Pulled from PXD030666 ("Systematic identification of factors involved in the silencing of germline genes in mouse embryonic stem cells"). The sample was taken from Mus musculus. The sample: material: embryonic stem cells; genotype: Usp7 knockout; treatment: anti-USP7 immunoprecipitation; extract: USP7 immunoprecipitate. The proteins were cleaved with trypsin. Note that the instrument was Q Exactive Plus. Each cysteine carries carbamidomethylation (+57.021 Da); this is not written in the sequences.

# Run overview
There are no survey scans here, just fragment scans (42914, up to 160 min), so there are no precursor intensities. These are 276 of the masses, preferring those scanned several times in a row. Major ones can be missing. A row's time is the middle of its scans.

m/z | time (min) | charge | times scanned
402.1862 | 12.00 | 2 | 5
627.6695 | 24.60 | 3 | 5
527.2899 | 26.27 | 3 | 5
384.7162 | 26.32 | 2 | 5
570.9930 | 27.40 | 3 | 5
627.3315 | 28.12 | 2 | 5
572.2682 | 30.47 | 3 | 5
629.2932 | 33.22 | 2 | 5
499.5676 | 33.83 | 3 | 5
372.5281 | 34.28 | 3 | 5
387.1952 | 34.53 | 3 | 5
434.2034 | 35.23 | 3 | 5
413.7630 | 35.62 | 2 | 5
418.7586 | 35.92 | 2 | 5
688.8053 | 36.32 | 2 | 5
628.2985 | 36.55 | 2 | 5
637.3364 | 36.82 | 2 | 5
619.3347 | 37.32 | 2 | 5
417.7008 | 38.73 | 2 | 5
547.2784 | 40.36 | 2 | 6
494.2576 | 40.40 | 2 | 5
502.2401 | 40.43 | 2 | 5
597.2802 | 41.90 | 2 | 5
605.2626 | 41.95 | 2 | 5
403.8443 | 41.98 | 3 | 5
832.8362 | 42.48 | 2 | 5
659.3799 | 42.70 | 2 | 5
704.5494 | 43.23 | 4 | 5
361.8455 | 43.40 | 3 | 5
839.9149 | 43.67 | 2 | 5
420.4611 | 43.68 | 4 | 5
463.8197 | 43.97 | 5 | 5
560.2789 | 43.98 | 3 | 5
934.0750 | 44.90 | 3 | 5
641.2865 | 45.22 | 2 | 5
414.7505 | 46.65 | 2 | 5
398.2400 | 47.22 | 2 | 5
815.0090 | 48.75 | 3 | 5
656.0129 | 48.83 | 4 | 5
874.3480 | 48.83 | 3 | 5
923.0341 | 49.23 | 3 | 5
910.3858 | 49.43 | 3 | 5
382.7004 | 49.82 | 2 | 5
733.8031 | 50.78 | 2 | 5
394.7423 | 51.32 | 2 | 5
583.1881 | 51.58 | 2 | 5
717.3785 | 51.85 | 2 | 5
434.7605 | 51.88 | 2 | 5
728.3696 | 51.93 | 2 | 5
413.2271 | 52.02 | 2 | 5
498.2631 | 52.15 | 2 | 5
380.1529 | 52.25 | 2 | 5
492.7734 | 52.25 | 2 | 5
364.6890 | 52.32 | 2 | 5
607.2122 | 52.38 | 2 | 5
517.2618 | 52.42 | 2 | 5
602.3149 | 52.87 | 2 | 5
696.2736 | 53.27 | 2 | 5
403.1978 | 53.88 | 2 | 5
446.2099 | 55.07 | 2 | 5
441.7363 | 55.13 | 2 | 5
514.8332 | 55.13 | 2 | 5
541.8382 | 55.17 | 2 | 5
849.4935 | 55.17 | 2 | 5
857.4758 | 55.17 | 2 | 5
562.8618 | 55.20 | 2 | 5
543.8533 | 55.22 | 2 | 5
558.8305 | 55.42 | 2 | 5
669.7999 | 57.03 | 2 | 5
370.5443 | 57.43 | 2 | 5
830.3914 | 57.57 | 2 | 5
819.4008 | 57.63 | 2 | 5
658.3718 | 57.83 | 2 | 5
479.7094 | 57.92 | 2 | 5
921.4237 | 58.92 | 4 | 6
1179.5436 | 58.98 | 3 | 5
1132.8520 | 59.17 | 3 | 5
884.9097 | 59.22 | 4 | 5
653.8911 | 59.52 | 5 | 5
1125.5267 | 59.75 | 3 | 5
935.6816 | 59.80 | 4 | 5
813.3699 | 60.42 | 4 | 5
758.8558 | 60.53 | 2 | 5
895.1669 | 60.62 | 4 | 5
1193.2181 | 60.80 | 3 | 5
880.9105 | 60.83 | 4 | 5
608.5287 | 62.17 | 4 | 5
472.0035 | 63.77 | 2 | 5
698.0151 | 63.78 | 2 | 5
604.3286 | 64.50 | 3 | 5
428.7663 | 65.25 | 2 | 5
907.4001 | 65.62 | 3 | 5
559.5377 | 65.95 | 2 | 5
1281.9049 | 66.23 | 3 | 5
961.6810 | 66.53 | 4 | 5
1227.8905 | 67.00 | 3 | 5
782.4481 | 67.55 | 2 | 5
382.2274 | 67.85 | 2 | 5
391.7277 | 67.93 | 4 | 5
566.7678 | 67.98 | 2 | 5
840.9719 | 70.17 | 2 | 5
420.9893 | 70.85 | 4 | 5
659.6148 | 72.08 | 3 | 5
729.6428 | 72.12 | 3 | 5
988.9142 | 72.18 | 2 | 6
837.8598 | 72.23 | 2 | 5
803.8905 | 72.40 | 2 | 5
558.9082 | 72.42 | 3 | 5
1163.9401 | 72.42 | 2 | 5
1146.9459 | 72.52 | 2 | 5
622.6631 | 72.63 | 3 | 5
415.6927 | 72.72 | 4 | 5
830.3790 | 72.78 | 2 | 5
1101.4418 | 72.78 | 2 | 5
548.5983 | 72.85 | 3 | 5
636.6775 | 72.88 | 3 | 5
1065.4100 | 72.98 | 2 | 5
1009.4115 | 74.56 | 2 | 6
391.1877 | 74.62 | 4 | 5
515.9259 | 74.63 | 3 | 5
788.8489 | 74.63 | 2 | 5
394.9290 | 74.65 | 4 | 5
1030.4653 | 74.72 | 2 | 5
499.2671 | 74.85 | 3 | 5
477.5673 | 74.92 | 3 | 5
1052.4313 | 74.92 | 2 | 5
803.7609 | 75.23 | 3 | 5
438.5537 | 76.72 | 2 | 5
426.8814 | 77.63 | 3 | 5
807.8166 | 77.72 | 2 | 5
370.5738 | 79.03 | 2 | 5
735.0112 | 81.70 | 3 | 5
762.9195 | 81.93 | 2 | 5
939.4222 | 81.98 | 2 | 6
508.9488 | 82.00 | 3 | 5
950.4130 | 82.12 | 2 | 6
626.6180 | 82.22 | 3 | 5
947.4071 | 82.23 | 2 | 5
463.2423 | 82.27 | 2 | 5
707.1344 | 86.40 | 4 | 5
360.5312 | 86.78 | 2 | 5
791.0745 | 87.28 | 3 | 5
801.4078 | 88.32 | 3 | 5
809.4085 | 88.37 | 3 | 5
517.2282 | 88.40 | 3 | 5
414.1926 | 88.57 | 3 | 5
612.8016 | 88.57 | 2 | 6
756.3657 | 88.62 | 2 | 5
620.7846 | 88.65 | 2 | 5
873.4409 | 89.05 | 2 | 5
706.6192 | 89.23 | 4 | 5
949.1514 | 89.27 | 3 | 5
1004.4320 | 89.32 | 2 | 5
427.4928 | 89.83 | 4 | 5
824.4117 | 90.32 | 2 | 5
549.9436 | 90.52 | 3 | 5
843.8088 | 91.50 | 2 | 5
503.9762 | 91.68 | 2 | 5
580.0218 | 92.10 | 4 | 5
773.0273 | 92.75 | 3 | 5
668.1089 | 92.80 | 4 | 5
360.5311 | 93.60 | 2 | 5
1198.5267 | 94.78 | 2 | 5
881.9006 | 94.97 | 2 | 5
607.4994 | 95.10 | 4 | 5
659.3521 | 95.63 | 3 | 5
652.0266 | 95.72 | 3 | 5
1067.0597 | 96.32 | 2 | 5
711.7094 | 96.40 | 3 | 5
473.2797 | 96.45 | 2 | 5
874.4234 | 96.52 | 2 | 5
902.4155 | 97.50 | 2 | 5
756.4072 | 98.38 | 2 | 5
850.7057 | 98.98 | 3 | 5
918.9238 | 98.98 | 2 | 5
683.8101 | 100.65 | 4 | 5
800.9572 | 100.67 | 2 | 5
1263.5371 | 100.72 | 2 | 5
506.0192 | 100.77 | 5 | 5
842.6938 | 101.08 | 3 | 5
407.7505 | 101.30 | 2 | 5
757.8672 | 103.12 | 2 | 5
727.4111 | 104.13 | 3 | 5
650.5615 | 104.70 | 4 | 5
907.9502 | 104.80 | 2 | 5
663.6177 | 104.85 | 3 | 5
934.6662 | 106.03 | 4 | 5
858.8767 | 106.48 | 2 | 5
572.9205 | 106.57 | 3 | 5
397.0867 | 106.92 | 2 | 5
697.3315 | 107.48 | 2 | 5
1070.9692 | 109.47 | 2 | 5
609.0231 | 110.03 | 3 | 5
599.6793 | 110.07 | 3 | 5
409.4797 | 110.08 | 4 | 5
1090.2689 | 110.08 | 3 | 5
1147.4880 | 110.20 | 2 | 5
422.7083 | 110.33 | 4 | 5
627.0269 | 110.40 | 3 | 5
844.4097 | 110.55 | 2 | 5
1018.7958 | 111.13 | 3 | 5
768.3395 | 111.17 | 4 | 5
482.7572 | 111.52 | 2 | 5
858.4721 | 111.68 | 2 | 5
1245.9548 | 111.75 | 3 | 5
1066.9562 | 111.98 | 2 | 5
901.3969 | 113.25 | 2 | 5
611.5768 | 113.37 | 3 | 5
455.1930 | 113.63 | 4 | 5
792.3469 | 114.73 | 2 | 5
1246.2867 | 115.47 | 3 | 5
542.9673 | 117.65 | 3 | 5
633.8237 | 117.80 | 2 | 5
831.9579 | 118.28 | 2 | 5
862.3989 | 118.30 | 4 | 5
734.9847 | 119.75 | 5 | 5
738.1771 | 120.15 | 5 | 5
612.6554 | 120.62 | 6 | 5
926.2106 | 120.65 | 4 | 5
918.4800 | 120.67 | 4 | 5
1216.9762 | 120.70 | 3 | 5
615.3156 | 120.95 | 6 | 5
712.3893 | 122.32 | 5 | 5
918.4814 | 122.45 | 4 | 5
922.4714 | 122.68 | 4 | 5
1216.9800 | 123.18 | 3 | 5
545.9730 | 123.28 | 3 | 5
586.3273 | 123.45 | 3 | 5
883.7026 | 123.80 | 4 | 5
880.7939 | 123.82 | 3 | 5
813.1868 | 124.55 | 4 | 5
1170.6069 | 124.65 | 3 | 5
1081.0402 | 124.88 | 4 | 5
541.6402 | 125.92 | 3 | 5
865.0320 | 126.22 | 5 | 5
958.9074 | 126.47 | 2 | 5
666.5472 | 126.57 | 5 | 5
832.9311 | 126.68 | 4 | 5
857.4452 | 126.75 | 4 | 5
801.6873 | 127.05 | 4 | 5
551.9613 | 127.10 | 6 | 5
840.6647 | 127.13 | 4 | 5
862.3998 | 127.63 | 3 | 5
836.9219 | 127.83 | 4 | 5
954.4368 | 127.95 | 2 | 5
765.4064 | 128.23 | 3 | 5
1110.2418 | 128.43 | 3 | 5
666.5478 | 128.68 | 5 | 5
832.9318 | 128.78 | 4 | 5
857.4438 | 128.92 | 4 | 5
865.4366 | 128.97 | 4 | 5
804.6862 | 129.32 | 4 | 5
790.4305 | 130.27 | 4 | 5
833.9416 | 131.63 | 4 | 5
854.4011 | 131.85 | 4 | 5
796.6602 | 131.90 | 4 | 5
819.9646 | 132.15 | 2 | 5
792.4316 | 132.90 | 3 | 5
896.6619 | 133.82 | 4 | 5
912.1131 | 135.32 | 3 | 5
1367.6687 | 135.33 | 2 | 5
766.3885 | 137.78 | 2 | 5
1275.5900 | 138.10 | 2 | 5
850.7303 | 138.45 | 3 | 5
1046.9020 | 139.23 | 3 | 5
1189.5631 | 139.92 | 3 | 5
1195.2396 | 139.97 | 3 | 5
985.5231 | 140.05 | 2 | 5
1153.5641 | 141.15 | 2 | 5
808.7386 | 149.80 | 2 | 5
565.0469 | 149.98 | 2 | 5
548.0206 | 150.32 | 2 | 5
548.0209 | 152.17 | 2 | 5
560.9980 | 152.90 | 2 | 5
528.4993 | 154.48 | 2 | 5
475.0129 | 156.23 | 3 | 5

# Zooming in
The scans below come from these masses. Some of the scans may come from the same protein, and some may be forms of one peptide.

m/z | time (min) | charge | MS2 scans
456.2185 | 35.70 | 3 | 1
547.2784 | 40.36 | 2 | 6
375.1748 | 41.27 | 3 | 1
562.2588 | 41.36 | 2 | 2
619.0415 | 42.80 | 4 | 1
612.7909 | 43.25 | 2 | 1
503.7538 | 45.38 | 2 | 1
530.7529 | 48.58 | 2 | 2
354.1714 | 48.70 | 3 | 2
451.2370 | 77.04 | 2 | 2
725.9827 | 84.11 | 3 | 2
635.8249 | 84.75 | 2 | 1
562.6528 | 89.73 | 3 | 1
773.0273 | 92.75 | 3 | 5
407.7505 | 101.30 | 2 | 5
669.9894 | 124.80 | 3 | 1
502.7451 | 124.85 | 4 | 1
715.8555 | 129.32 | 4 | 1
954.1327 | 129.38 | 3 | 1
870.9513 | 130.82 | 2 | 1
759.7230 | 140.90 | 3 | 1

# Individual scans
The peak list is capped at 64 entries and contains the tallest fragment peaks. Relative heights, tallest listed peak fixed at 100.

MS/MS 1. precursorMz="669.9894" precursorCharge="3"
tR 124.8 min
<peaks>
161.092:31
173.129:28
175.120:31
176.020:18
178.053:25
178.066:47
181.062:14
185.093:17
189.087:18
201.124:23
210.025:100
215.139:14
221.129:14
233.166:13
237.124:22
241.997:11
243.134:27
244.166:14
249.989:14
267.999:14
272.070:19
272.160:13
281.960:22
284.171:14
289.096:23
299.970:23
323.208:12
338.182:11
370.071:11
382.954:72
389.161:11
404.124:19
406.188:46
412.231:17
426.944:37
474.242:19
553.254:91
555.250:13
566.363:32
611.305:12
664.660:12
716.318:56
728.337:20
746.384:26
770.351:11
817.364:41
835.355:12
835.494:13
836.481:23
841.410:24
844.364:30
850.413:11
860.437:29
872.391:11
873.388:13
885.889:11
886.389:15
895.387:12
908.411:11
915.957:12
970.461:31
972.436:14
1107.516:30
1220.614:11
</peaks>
Matched peaks: y2 284.171 | y4 412.231 | y7 728.337 | y8 841.410 | y9 970.461 | y10 1107.516 | y11 1220.614 | y14^2 746.384 | y16^2 860.437 | b2 289.096 | b3 404.124 | y3-NH3 338.182 | y17-NH3^2 915.957 | b2-NH3 272.070 | b7-H2O 770.351
Proposed peptide: CQDLSALLHELSNDGAHK
How sure: very strong
Source protein: BTB/POZ domain-containing protein KCTD20 (Kctd20, Q8CDD8)

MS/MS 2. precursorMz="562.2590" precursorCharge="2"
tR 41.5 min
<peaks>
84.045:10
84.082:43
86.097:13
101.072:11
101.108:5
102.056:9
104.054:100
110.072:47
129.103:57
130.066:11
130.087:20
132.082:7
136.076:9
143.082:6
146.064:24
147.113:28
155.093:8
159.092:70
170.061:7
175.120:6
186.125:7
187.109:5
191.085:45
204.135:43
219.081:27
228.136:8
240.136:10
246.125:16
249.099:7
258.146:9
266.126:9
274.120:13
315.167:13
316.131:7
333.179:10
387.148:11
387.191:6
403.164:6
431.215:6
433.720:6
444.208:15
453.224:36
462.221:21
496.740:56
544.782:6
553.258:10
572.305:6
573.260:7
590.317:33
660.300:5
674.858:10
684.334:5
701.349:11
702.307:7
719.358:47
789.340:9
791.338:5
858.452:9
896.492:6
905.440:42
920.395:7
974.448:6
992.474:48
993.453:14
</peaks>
Matched peaks: y1 147.113 | y2 204.135 | y3 333.179 | y4 462.221 | y5 590.317 | y6 719.358 | y7 905.440 | y7^2 453.224 | y8 992.474 | y8^2 496.740 | b2 219.081 | b6 791.338 | y1-H2O 129.103 | y1-NH3 130.087 | y2-H2O 186.125 | y2-NH3 187.109 | y3-H2O 315.167 | y4-H2O 444.208 | y5-H2O 572.305 | y6-H2O 701.349 | b3-H2O 387.148 | a2 191.085 | precursor-H2O^2 553.258 | int EK-H2O 240.136 | int SW-CO 246.125 | int EK 258.146 | int SW 274.120 | int WE 316.131 | int EKE 387.191 | int SWE 403.164 | E-H2O immonium 84.045 | K-NH3 immonium 84.082 | K immonium 101.108 | E immonium 102.056 | M immonium 104.054 | W immonium 159.092
Proposed peptide: MSWEKEEGK
How sure: very strong
Source protein: BTB/POZ domain-containing protein KCTD20 (Kctd20, Q8CDD8) (or a close relative)

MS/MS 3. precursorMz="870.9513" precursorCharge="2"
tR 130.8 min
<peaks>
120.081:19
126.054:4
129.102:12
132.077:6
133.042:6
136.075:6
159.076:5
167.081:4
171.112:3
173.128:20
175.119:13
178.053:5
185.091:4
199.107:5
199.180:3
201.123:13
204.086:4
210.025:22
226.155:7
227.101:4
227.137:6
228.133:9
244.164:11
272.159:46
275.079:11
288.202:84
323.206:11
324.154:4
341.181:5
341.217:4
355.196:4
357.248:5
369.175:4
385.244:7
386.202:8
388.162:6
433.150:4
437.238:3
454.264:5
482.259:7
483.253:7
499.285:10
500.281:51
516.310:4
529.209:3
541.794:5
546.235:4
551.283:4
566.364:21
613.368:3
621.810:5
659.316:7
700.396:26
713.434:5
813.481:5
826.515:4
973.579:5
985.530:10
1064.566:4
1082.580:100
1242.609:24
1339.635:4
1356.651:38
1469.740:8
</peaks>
Matched peaks: y1 175.119 | y2 288.202 | y4 500.281 | y5 613.368 | y6 700.396 | y7 813.481 | y9 985.530 | y10 1082.580 | y10^2 541.794 | y11 1242.609 | y11^2 621.810 | y12 1356.651 | y13 1469.740 | b2 159.076 | b3 272.159 | b4 385.244 | b5 499.285 | b6 659.316 | y3-NH3 386.202 | y4-NH3 483.253 | y10-H2O 1064.566 | y12-NH3 1339.635 | b5-NH3 482.259 | a3 244.164 | a4 357.248 | int GI 171.112 | int IS-CO 173.128 | int IS 201.123 | int IN 228.133 | int NC 275.079 | int IIN 341.217 | int INC 388.162 | C(cam) immonium 133.042
Proposed peptide: TGIINCPDGISIPDLR
How sure: very strong
Source protein: BTB/POZ domain-containing protein KCTD20 (Kctd20, Q8CDD8)

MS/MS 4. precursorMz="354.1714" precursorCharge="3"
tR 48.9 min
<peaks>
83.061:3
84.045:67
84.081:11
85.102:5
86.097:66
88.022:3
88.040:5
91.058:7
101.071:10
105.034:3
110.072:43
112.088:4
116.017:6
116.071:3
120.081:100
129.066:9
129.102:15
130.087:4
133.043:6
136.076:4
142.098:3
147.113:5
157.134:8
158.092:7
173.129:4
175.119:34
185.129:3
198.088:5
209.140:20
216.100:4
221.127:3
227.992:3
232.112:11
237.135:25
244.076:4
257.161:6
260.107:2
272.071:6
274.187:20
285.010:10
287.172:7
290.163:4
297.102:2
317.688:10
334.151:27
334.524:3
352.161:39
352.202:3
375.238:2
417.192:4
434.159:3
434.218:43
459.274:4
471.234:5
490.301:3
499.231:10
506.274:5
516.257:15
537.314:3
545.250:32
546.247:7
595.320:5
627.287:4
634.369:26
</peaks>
Matched peaks: y1 175.119 | y2 274.187 | y3 434.218 | b2 237.135 | b3 352.161 | b4 499.231 | b5 627.287 | y1-NH3 158.092 | y2-NH3 257.161 | y3-NH3 417.192 | y4-NH3 545.250 | b3-H2O 334.151 | a2 209.140 | a4 471.234 | int CV-CO 232.112 | int CV 260.107 | Q-NH3 immonium 84.045 | D immonium 88.040 | Q immonium 101.071 | H immonium 110.072 | R-NH3 immonium 112.088 | F immonium 120.081 | C(cam) immonium 133.043
Proposed peptide: HVDFQCVR
How sure: very strong
Source protein: BTB/POZ domain-containing protein KCTD20 (Kctd20, Q8CDD8)

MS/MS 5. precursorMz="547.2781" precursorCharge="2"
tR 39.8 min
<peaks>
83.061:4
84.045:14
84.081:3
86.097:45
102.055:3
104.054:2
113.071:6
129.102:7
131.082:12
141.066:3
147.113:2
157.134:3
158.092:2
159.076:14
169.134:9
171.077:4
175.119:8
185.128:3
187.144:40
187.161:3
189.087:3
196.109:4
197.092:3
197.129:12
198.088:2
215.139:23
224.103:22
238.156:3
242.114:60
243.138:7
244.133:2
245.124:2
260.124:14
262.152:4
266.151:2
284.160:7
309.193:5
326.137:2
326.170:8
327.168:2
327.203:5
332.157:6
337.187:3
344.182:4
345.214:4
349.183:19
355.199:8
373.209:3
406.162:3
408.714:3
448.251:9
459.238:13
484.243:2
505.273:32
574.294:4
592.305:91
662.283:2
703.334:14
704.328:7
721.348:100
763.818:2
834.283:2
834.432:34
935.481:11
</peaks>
Matched peaks: y1 175.119 | y2 262.152 | y3 349.183 | y4 448.251 | y5 505.273 | y6 592.305 | y7 721.348 | y8 834.432 | y9 935.481 | b2 159.076 | b3 260.124 | b4 373.209 | y1-NH3 158.092 | y2-NH3 245.124 | y3-NH3 332.157 | y5-H2O^2 244.133 | y6-H2O 574.294 | y7-H2O 703.334 | y7-NH3 704.328 | y8-H2O^2 408.714 | y9-H2O^2 459.238 | b2-H2O 141.066 | b3-H2O 242.114 | b4-H2O 355.199 | b5-H2O 484.243 | a2 131.082 | a4 345.214 | int ST-H2O 171.077 | int TL-CO 187.144 | int ST 189.087 | int TL-H2O 197.129 | int TL 215.139 | int TLE-H2O 326.170 | int TLE 344.182 | E-H2O immonium 84.045 | L/I immonium 86.097 | E immonium 102.055
Proposed peptide: ASTLESGVSSR
How sure: moderate

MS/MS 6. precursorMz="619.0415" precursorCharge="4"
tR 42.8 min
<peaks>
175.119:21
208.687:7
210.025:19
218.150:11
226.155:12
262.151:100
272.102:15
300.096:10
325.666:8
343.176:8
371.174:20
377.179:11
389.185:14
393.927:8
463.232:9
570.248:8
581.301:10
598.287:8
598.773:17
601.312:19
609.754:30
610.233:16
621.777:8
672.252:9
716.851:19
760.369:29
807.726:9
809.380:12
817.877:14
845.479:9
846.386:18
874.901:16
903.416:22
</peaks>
Matched peaks: y2 218.150 | y13^2 716.851 | y14^2 760.369 | y15^2 817.877 | y16^2 846.386 | y17^2 874.901 | y18^2 903.416 | b7 581.301 | y15-NH3^2 809.380 | b8-H2O^2 325.666 | int REG 343.176
Proposed peptide: GPKPGSGSGGGDSSEREGPEETSLAK
How sure: strong
Source protein: Protein FAM83H (Fam83h, Q148V8)

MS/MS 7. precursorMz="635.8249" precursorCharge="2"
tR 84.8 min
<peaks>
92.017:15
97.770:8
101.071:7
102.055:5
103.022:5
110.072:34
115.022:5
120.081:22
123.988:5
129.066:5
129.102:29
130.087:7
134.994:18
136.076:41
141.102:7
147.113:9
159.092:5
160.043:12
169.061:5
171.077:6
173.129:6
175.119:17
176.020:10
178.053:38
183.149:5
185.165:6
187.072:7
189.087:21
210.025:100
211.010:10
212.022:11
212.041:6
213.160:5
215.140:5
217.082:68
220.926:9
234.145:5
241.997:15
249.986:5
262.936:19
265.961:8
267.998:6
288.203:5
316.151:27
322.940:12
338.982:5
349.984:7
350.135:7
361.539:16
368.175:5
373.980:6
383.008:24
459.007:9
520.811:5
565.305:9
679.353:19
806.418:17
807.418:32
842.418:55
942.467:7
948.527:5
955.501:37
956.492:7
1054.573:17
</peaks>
Matched peaks: y1 175.119 | y4 565.305 | y5 679.353 | y6 842.418 | y7 955.501 | y8 1054.573 | b2 217.082 | b3 316.151 | a2 189.087 | Q immonium 101.071 | E immonium 102.055 | Y immonium 136.076
Proposed peptide: SEVIYNYVQR
How sure: very strong
Source protein: BTB/POZ domain-containing protein KCTD20 (Kctd20, Q8CDD8)

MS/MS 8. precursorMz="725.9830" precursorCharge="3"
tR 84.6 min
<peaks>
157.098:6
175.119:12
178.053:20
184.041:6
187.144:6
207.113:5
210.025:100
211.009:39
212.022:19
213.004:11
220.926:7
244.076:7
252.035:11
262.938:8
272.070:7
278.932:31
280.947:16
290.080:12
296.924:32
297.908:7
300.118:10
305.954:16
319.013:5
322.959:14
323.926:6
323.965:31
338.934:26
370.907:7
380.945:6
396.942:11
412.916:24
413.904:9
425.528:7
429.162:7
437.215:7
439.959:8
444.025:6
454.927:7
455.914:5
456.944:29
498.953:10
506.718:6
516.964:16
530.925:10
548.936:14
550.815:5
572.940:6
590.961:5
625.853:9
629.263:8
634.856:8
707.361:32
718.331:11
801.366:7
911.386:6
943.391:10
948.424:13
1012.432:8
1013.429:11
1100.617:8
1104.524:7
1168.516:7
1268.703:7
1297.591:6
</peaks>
Matched peaks: nothing assigned
Proposed peptide: not identified

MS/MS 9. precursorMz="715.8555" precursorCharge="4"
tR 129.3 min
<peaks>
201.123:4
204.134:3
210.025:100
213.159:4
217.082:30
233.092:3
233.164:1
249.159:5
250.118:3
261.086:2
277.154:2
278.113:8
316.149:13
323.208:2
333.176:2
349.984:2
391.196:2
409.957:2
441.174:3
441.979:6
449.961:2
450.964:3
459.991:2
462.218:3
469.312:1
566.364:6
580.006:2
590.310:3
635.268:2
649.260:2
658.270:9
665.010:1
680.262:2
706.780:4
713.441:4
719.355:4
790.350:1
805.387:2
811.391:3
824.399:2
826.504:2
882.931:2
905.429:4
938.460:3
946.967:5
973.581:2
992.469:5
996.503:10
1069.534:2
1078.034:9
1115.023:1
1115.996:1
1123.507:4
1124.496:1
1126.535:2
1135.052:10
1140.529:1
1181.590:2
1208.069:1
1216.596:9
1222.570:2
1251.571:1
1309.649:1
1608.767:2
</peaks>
Compared with scan 2, the neutral mass is about 1736.89 Da heavier. Recurring here: that scan's y2, y3, y4, y5, y6, y7 and y8.
Matched peaks: y2 204.134 | y3 333.176 | y4 462.218 | y5 590.310 | y6 719.355 | y7 905.429 | y8 992.469 | y9 1123.507 | y10 1251.571 | y13 1608.767 | y14^2 882.931 | y15^2 946.967 | y16^2 996.503 | y17^2 1078.034 | y18^2 1135.052 | y19^2 1216.596 | y19^3 811.391 | b2 217.082 | b3 316.149 | y15-NH3^2 938.460 | y18-NH3^2 1126.535 | y19-NH3^2 1208.069 | int IYN 391.196 | int YNY 441.174
Proposed peptide: SEVIYNYVQRPFIQMSWEKEEGK
How sure: very strong
Source protein: BTB/POZ domain-containing protein KCTD20 (Kctd20, Q8CDD8)

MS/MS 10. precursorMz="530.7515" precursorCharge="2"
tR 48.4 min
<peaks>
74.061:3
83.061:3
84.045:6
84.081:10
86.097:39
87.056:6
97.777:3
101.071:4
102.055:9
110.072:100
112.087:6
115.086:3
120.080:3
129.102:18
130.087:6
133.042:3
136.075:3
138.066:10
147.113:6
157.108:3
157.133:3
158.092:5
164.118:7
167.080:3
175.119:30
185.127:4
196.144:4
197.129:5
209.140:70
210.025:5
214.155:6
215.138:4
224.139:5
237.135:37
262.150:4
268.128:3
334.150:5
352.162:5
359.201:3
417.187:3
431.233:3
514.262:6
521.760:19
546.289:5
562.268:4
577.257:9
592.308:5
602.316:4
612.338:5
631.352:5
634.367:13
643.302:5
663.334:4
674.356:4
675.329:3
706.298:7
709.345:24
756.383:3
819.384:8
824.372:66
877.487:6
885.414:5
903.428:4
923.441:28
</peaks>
Same neutral mass as scan 4, at another charge and at about the same time. The peaks in common include that scan's b2, b3 and y1.
Matched peaks: y1 175.119 | y5 709.345 | y6 824.372 | y7 923.441 | b2 237.135 | b3 352.162 | y1-H2O 157.108 | y1-NH3 158.092 | y3-NH3 417.187 | b3-H2O 334.150 | a2 209.140 | Q-NH3 immonium 84.045 | Q immonium 101.071 | H immonium 110.072 | R-NH3 immonium 112.087 | F immonium 120.080 | C(cam) immonium 133.042
Proposed peptide: HVDFQCVR
How sure: very strong
Source protein: BTB/POZ domain-containing protein KCTD20 (Kctd20, Q8CDD8)

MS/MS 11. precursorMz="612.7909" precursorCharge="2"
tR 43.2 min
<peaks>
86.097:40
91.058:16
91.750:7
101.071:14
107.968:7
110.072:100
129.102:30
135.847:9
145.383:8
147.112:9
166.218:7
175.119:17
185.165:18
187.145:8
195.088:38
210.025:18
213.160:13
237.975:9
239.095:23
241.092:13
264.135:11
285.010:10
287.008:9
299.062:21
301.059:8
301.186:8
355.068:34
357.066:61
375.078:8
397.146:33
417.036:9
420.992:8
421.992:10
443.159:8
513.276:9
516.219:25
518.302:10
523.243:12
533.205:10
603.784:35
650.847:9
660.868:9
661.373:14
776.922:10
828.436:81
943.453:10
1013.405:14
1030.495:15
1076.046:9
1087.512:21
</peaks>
Matched peaks: y1 175.119 | y5 513.276 | y8 828.436 | y9 943.453 | y10 1030.495 | y11 1087.512 | b2 195.088 | b4 397.146 | precursor-H2O^2 603.784 | H immonium 110.072
Proposed peptide: HGSDPAFGPSPR
How sure: very strong
Source protein: Protein FAM83H (Fam83h, Q148V8)

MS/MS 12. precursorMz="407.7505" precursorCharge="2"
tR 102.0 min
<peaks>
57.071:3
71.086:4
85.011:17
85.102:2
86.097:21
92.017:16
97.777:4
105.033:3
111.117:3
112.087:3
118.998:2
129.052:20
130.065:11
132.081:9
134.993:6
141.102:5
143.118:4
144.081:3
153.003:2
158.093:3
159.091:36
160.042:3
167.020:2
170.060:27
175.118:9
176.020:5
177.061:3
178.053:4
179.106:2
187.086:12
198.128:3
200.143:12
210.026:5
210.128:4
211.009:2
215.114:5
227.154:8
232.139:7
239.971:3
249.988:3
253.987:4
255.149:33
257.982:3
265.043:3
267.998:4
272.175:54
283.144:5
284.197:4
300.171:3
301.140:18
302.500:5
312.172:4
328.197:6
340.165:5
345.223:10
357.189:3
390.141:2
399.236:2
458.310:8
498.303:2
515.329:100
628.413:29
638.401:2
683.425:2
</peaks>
Matched peaks: y5 515.329 | y6 628.413 | b2 300.171 | b3 399.236 | y5-NH3 498.303 | a2 272.175 | L/I immonium 86.097 | R-NH3 immonium 112.087 | W immonium 159.091
Proposed peptide: WLVLRGA
How sure: moderate
Source protein: Fatty acid synthase (Fasn, P19096), if the peptide is right

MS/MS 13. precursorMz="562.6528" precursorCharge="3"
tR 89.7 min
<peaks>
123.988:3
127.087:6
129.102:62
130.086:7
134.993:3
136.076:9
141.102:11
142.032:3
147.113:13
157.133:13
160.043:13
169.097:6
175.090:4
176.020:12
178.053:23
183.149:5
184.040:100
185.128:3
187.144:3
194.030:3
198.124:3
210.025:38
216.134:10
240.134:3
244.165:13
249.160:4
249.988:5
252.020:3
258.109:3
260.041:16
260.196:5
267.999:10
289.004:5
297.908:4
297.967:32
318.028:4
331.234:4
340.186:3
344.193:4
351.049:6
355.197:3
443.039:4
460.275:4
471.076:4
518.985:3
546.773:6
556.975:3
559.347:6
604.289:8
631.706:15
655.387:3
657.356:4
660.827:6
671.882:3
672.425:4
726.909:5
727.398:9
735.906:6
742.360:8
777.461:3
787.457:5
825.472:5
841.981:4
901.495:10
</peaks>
Matched peaks: y1 147.113 | y2 260.196 | y3 331.234 | y4 460.275 | y5 559.347 | y6 672.425 | y7 787.457 | y8 901.495 | y12^2 671.882 | y13^2 735.906 | b2 216.134 | b3 344.193 | b6 657.356 | y1-H2O 129.102 | y1-NH3 130.086 | y13-H2O^2 726.909 | y13-NH3^2 727.398 | b2-H2O 198.124 | precursor-NH3^3 556.975
Proposed peptide: SKQEALKNDLVEALK
How sure: very strong
Source protein: Isoform 2 of F-actin-capping protein subunit beta (Capzb, P47757-2) (or a close relative)

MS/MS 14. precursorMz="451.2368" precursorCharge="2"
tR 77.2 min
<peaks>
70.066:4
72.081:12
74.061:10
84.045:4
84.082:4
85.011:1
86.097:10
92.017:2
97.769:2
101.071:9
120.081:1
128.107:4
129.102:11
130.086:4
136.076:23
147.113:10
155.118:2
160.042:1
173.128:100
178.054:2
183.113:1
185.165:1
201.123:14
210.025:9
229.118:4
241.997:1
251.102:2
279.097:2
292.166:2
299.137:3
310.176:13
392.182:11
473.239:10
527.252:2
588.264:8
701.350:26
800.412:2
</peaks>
Matched peaks: y1 147.113 | y2 310.176 | y3 473.239 | y4 588.264 | y5 701.350 | y6 800.412 | b2 201.123 | y1-H2O 129.102 | y1-NH3 130.086 | y2-H2O 292.166 | b2-H2O 183.113 | a1 74.061 | a2 173.128 | int LD 229.118 | int DY-CO 251.102 | int DY 279.097 | int LDY 392.182 | V immonium 72.081 | K-NH3 immonium 84.082 | L/I immonium 86.097 | Y immonium 136.076
Proposed peptide: TVLDYYK
How sure: very strong
Source protein: BTB/POZ domain-containing protein KCTD20 (Kctd20, Q8CDD8)

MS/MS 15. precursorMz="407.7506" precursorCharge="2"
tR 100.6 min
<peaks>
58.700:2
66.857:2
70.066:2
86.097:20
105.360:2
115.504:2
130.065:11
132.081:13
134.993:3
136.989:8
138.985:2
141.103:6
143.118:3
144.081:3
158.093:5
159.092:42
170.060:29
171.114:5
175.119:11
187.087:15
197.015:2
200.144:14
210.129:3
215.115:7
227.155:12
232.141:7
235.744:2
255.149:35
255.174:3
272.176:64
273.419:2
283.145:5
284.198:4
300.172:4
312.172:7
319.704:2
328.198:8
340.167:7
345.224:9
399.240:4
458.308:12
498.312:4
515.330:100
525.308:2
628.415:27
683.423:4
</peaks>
Matched peaks: y5 515.330 | y6 628.415 | b2 300.172 | b3 399.240 | y5-NH3 498.312 | a2 272.176 | L/I immonium 86.097 | W immonium 159.092
Proposed peptide: WLVLRGA
How sure: moderate
Source protein: Fatty acid synthase (Fasn, P19096), if the peptide is right

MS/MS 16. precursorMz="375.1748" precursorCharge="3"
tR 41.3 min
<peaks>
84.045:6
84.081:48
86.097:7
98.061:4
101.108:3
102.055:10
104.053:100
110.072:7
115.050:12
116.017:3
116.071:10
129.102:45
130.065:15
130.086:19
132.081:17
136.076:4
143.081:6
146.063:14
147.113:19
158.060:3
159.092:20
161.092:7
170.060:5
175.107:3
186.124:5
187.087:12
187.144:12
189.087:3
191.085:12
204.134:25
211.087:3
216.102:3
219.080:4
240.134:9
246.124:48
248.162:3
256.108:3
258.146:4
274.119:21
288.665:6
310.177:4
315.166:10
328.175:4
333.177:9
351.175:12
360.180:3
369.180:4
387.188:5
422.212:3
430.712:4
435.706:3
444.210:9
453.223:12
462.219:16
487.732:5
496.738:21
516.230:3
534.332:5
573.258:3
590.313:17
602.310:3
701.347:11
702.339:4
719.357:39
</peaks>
The same neutral mass as scan 2, at another charge and at about the same time. Recurring here: scan 2's y1, y2, y3, y4, y5, y6, y7^2 and y8^2.
Matched peaks: y1 147.113 | y2 204.134 | y3 333.177 | y4 462.219 | y5 590.313 | y6 719.357 | y6^2 360.180 | y7^2 453.223 | y8^2 496.738 | b2 219.080 | y1-H2O 129.102 | y1-NH3 130.086 | y2-H2O 186.124 | y3-H2O 315.166 | y4-H2O 444.210 | y6-H2O 701.347 | y6-H2O^2 351.175 | y8-H2O^2 487.732 | a2 191.085 | int EK-H2O 240.134 | int SW-CO 246.124 | int SW-H2O 256.108 | int EK 258.146 | int SW 274.119 | int EKE 387.188 | int EKEE 516.230 | E-H2O immonium 84.045 | K-NH3 immonium 84.081 | K immonium 101.108 | E immonium 102.055 | M immonium 104.053 | W immonium 159.092
Proposed peptide: MSWEKEEGK
How sure: very strong
Source protein: BTB/POZ domain-containing protein KCTD20 (Kctd20, Q8CDD8) (or a close relative)

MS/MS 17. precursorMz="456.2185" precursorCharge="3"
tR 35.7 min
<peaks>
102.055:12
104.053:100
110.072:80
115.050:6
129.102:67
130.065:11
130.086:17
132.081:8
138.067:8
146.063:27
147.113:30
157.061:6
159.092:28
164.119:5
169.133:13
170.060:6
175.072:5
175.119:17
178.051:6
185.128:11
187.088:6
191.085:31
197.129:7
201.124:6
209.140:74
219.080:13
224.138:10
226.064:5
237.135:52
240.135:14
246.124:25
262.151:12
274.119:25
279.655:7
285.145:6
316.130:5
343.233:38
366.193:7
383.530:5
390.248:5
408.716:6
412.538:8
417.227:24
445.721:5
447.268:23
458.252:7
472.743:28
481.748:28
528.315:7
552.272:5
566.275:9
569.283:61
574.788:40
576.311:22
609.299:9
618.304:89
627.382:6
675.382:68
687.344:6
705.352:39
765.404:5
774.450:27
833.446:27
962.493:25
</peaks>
Against scan 2, the neutral mass is about 243.13 Da heavier. The peaks in common include scan 2's b2. Moved by the same mass: that scan's y1 to 390.248 (y3 here), y2 to 447.268 (y4 here), y3 to 576.311 (y5 here), y4 to 705.352 (y6 here), y5 to 833.446 (y7 here).
Matched peaks: y1 175.119 | y2 262.151 | y3 390.248 | y4 447.268 | y4^2 224.138 | y5 576.311 | y6 705.352 | y7 833.446 | y7^2 417.227 | y8 962.493 | y8^2 481.748 | y9^2 574.788 | y9^3 383.530 | y10^2 618.304 | y10^3 412.538 | b2 219.080 | y5-H2O^2 279.655 | y6-H2O 687.344 | y7-NH3^2 408.716 | y8-H2O^2 472.743 | y9-NH3^2 566.275 | y10-H2O^2 609.299 | a2 191.085 | int SW-CO 246.124 | int SW 274.119 | int WE 316.130 | E immonium 102.055 | M immonium 104.053 | W immonium 159.092
Proposed peptide: MSWEKEEGKSR
How sure: very strong
Source protein: BTB/POZ domain-containing protein KCTD20 (Kctd20, Q8CDD8) (or a close relative)
Apparently also in the isolation window: HVFGQPVK, charge 2, m/z 456.26; its peaks: y1 147.113 | b2 237.135 | y3 343.233 | y5 528.315 | b5 569.283 | y6 675.382 | b7 765.404 | y7 774.450

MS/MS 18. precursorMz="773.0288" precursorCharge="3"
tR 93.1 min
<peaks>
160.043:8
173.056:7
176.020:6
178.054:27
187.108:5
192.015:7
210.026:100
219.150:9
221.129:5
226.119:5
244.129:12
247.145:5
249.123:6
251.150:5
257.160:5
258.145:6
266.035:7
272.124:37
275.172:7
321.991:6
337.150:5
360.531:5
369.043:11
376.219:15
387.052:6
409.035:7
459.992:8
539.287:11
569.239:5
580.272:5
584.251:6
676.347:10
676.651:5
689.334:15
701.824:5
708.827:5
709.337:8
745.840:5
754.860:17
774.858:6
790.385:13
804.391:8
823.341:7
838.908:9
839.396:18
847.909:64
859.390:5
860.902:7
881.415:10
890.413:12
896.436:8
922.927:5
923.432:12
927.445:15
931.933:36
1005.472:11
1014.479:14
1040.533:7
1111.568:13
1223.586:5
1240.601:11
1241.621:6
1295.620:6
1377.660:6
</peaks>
Matched peaks: y2 275.172 | y3 376.219 | y4 539.287 | y5 676.347 | y6 790.385 | y7 927.445 | y8 1040.533 | y9 1111.568 | y10 1240.601 | y11 1377.660 | y11^2 689.334 | y12^2 754.860 | y13^2 804.391 | y14^2 847.909 | y2-H2O 257.160 | y2-NH3 258.145 | y10-NH3 1223.586 | y12-H2O^2 745.840 | y14-H2O^2 838.908 | y14-NH3^2 839.396 | a2 187.108
Proposed peptide: DVFTCSVMHEALHNHYTQK
How sure: strong

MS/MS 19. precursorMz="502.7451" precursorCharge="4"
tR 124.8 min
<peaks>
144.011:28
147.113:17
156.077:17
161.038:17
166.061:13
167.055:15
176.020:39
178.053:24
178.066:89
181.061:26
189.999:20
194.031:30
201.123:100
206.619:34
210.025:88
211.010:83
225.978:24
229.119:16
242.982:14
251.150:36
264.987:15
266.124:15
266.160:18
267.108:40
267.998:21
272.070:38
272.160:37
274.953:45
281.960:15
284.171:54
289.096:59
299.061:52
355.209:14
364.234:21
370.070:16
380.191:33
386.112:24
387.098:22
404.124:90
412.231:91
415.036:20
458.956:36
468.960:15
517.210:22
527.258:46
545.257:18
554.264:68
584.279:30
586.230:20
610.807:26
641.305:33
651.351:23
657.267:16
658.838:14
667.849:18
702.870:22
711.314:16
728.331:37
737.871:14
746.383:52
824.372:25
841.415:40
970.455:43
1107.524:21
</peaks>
Same neutral mass as scan 1, at another charge and at about the same time. The peaks in common include that scan's b3, y2, y4, y7, y8, y9, y10 and y14^2.
Matched peaks: y1 147.113 | y2 284.171 | y3 355.209 | y4 412.231 | y4^2 206.619 | y5 527.258 | y6 641.305 | y7 728.331 | y8 841.415 | y9 970.455 | y10 1107.524 | y10^2 554.264 | y11^2 610.807 | y13^2 702.870 | y14^2 746.383 | b2 289.096 | b3 404.124 | b4 517.210 | b10^2 584.279 | y2-H2O 266.160 | y7-NH3 711.314 | y10-H2O^2 545.257 | y12-NH3^2 658.838 | y14-NH3^2 737.871 | b2-NH3 272.070 | b3-H2O 386.112 | b3-NH3 387.098 | b5-H2O 586.230 | b6-H2O 657.267 | int LS 201.123 | int DL 229.119 | int LH 251.150 | int GAH 266.124 | int HE 267.108 | int LSA 272.160 | int LLH 364.234 | int LHE 380.191
Proposed peptide: CQDLSALLHELSNDGAHK
How sure: very strong
Source protein: BTB/POZ domain-containing protein KCTD20 (Kctd20, Q8CDD8)

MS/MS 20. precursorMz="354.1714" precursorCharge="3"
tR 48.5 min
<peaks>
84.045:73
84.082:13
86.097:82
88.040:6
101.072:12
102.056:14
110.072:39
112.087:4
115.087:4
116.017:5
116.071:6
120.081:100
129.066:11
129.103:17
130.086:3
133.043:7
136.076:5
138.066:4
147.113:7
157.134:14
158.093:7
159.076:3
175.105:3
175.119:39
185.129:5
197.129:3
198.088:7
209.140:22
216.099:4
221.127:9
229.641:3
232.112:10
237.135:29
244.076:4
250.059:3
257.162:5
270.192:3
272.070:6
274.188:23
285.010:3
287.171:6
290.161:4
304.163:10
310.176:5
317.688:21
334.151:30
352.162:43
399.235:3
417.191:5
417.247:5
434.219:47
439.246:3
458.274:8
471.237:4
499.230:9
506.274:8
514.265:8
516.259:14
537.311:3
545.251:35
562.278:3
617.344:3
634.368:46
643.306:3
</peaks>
The same precursor as scan 4 and at about the same time. Shared peaks include that scan's b2, b3, b4, y1, y2 and y3.
Matched peaks: y1 175.119 | y2 274.188 | y3 434.219 | y4 562.278 | b2 237.135 | b3 352.162 | b4 499.230 | y1-NH3 158.093 | y2-NH3 257.162 | y3-NH3 417.191 | y4-NH3 545.251 | b3-H2O 334.151 | a2 209.140 | a4 471.237 | Q-NH3 immonium 84.045 | D immonium 88.040 | Q immonium 101.072 | H immonium 110.072 | R-NH3 immonium 112.087 | F immonium 120.081 | C(cam) immonium 133.043
Proposed peptide: HVDFQCVR
How sure: very strong
Source protein: BTB/POZ domain-containing protein KCTD20 (Kctd20, Q8CDD8)

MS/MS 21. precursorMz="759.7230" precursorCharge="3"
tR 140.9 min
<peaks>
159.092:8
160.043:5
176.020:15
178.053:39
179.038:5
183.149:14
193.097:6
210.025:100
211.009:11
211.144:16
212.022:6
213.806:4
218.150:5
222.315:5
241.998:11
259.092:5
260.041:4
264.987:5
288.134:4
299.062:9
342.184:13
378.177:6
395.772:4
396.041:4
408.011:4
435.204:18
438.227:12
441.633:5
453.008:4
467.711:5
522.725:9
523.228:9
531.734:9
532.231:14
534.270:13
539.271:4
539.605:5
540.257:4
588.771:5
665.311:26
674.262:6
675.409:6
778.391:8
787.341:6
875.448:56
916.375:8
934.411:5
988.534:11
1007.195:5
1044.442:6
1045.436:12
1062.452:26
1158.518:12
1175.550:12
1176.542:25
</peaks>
Matched peaks: y2 218.150 | y3 378.177 | y4 435.204 | y5 534.270 | y6 665.311 | y7 778.391 | y8 875.448 | y8^2 438.227 | y9 988.534 | b8 1062.452 | b8^2 531.734 | b9 1175.550 | b5-NH3 674.262 | b6-NH3 787.341 | b7-NH3 916.375 | b8-H2O 1044.442 | b8-NH3 1045.436 | b8-H2O^2 522.725 | b9-NH3 1158.518 | int PIM 342.184 | b8-H2O^2 isotope 523.228 | b8^2 isotope 532.231
Proposed peptide: QFDHYLEELILPIMVGCAK at M+1
How sure: very strong
Source protein: BTB/POZ domain-containing protein KCTD20 (Kctd20, Q8CDD8)

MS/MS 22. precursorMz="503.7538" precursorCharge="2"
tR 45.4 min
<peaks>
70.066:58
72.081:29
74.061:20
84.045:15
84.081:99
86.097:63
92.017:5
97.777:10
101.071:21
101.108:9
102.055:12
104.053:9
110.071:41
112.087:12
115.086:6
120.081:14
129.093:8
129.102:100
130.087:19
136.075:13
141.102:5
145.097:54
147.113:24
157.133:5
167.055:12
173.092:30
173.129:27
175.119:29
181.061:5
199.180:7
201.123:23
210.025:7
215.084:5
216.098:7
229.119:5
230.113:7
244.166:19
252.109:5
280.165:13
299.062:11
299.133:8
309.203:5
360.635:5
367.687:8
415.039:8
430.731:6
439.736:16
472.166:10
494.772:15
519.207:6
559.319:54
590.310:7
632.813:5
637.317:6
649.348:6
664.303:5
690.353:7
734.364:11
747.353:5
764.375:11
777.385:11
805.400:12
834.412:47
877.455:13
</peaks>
Matched peaks: y1 175.119 | y5 559.319 | y5^2 280.165 | y6 690.353 | y7 777.385 | y8 834.412 | b2 173.092 | b3 230.113 | b4-H2O 299.133 | a1 74.061 | a2 145.097 | int AGS 216.098 | P immonium 70.066 | L/I immonium 86.097 | M immonium 104.053 | R-NH3 immonium 112.087
Proposed peptide: TAGSMPLSSR
How sure: very strong
Source protein: IQ domain-containing protein E (Iqce, Q6PCQ0)

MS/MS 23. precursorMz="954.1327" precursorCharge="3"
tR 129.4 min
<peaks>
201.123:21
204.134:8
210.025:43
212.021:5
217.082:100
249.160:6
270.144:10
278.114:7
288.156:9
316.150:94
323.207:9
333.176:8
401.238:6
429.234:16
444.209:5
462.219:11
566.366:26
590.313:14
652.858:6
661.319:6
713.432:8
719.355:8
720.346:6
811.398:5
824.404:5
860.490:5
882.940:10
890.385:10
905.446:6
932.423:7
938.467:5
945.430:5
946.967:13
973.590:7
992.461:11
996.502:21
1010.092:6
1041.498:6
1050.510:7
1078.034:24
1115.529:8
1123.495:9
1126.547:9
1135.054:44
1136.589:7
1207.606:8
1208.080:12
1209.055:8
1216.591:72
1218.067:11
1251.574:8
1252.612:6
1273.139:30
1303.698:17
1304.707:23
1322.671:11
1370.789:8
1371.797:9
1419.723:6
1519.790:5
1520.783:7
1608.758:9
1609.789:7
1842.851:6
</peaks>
Same neutral mass as scan 9, at another charge and at about the same time. The peaks in common include scan 9's y10, y13, y14^2, y15^2, y16^2, y17^2, y18^2 and y19^2.
Matched peaks: y2 204.134 | y3 333.176 | y4 462.219 | y5 590.313 | y6 719.355 | y8 992.461 | y10 1251.574 | y13 1608.758 | y14^2 882.940 | y15^2 946.967 | y16^2 996.502 | y17^2 1078.034 | y18^2 1135.054 | y19^2 1216.591 | y20^2 1273.139 | y21^2 1322.671 | b2 217.082 | b3 316.150 | b4 429.234 | y4-H2O 444.209 | y18-NH3^2 1126.547 | y19-NH3^2 1208.080 | a3 288.156 | a4 401.238 | int YN 278.114
Proposed peptide: SEVIYNYVQRPFIQMSWEKEEGK
How sure: strong
Source protein: BTB/POZ domain-containing protein KCTD20 (Kctd20, Q8CDD8)

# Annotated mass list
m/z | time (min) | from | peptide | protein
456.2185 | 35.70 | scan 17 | MSWEKEEGKSR | Kctd20 (or a close relative)
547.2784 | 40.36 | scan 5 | ASTLESGVSSR (uncertain) | -
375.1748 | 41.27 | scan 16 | MSWEKEEGK | Kctd20 (or a close relative)
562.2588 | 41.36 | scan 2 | MSWEKEEGK | Kctd20 (or a close relative)
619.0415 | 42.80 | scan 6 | GPKPGSGSGGGDSSEREGPEETSLAK | Fam83h
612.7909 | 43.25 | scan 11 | HGSDPAFGPSPR | Fam83h
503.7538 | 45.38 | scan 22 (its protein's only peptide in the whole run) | TAGSMPLSSR | Iqce (rests on one peptide)
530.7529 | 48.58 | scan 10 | HVDFQCVR | Kctd20
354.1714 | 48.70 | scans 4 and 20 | HVDFQCVR | Kctd20
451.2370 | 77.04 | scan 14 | TVLDYYK | Kctd20
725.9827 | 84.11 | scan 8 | no label | -
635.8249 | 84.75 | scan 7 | SEVIYNYVQR | Kctd20
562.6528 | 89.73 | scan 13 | SKQEALKNDLVEALK | Capzb (or a close relative)
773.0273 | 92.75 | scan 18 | DVFTCSVMHEALHNHYTQK | -
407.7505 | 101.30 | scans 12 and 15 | WLVLRGA (uncertain) | Fasn, if the peptide is right
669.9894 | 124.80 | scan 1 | CQDLSALLHELSNDGAHK | Kctd20
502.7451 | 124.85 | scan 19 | CQDLSALLHELSNDGAHK | Kctd20
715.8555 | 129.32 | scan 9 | SEVIYNYVQRPFIQMSWEKEEGK | Kctd20
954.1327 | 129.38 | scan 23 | SEVIYNYVQRPFIQMSWEKEEGK | Kctd20
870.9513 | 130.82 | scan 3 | TGIINCPDGISIPDLR | Kctd20
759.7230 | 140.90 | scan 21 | QFDHYLEELILPIMVGCAK at M+1 | Kctd20

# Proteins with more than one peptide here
- Scans 1, 2, 3, 4, 7, 9, 10, 14, 16, 17, 19, 20, 21 and 23: 9 peptides of BTB/POZ domain-containing protein KCTD20 (Kctd20, Q8CDD8). These scans cover residues 177-199, 216-252 and 339-371 of its 419 residues. 2 of the peptides could also come from a close relative.
- Scans 6 and 11: 2 peptides of Protein FAM83H (Fam83h, Q148V8). These scans cover residues 520-531 and 632-657 of its 1209 residues.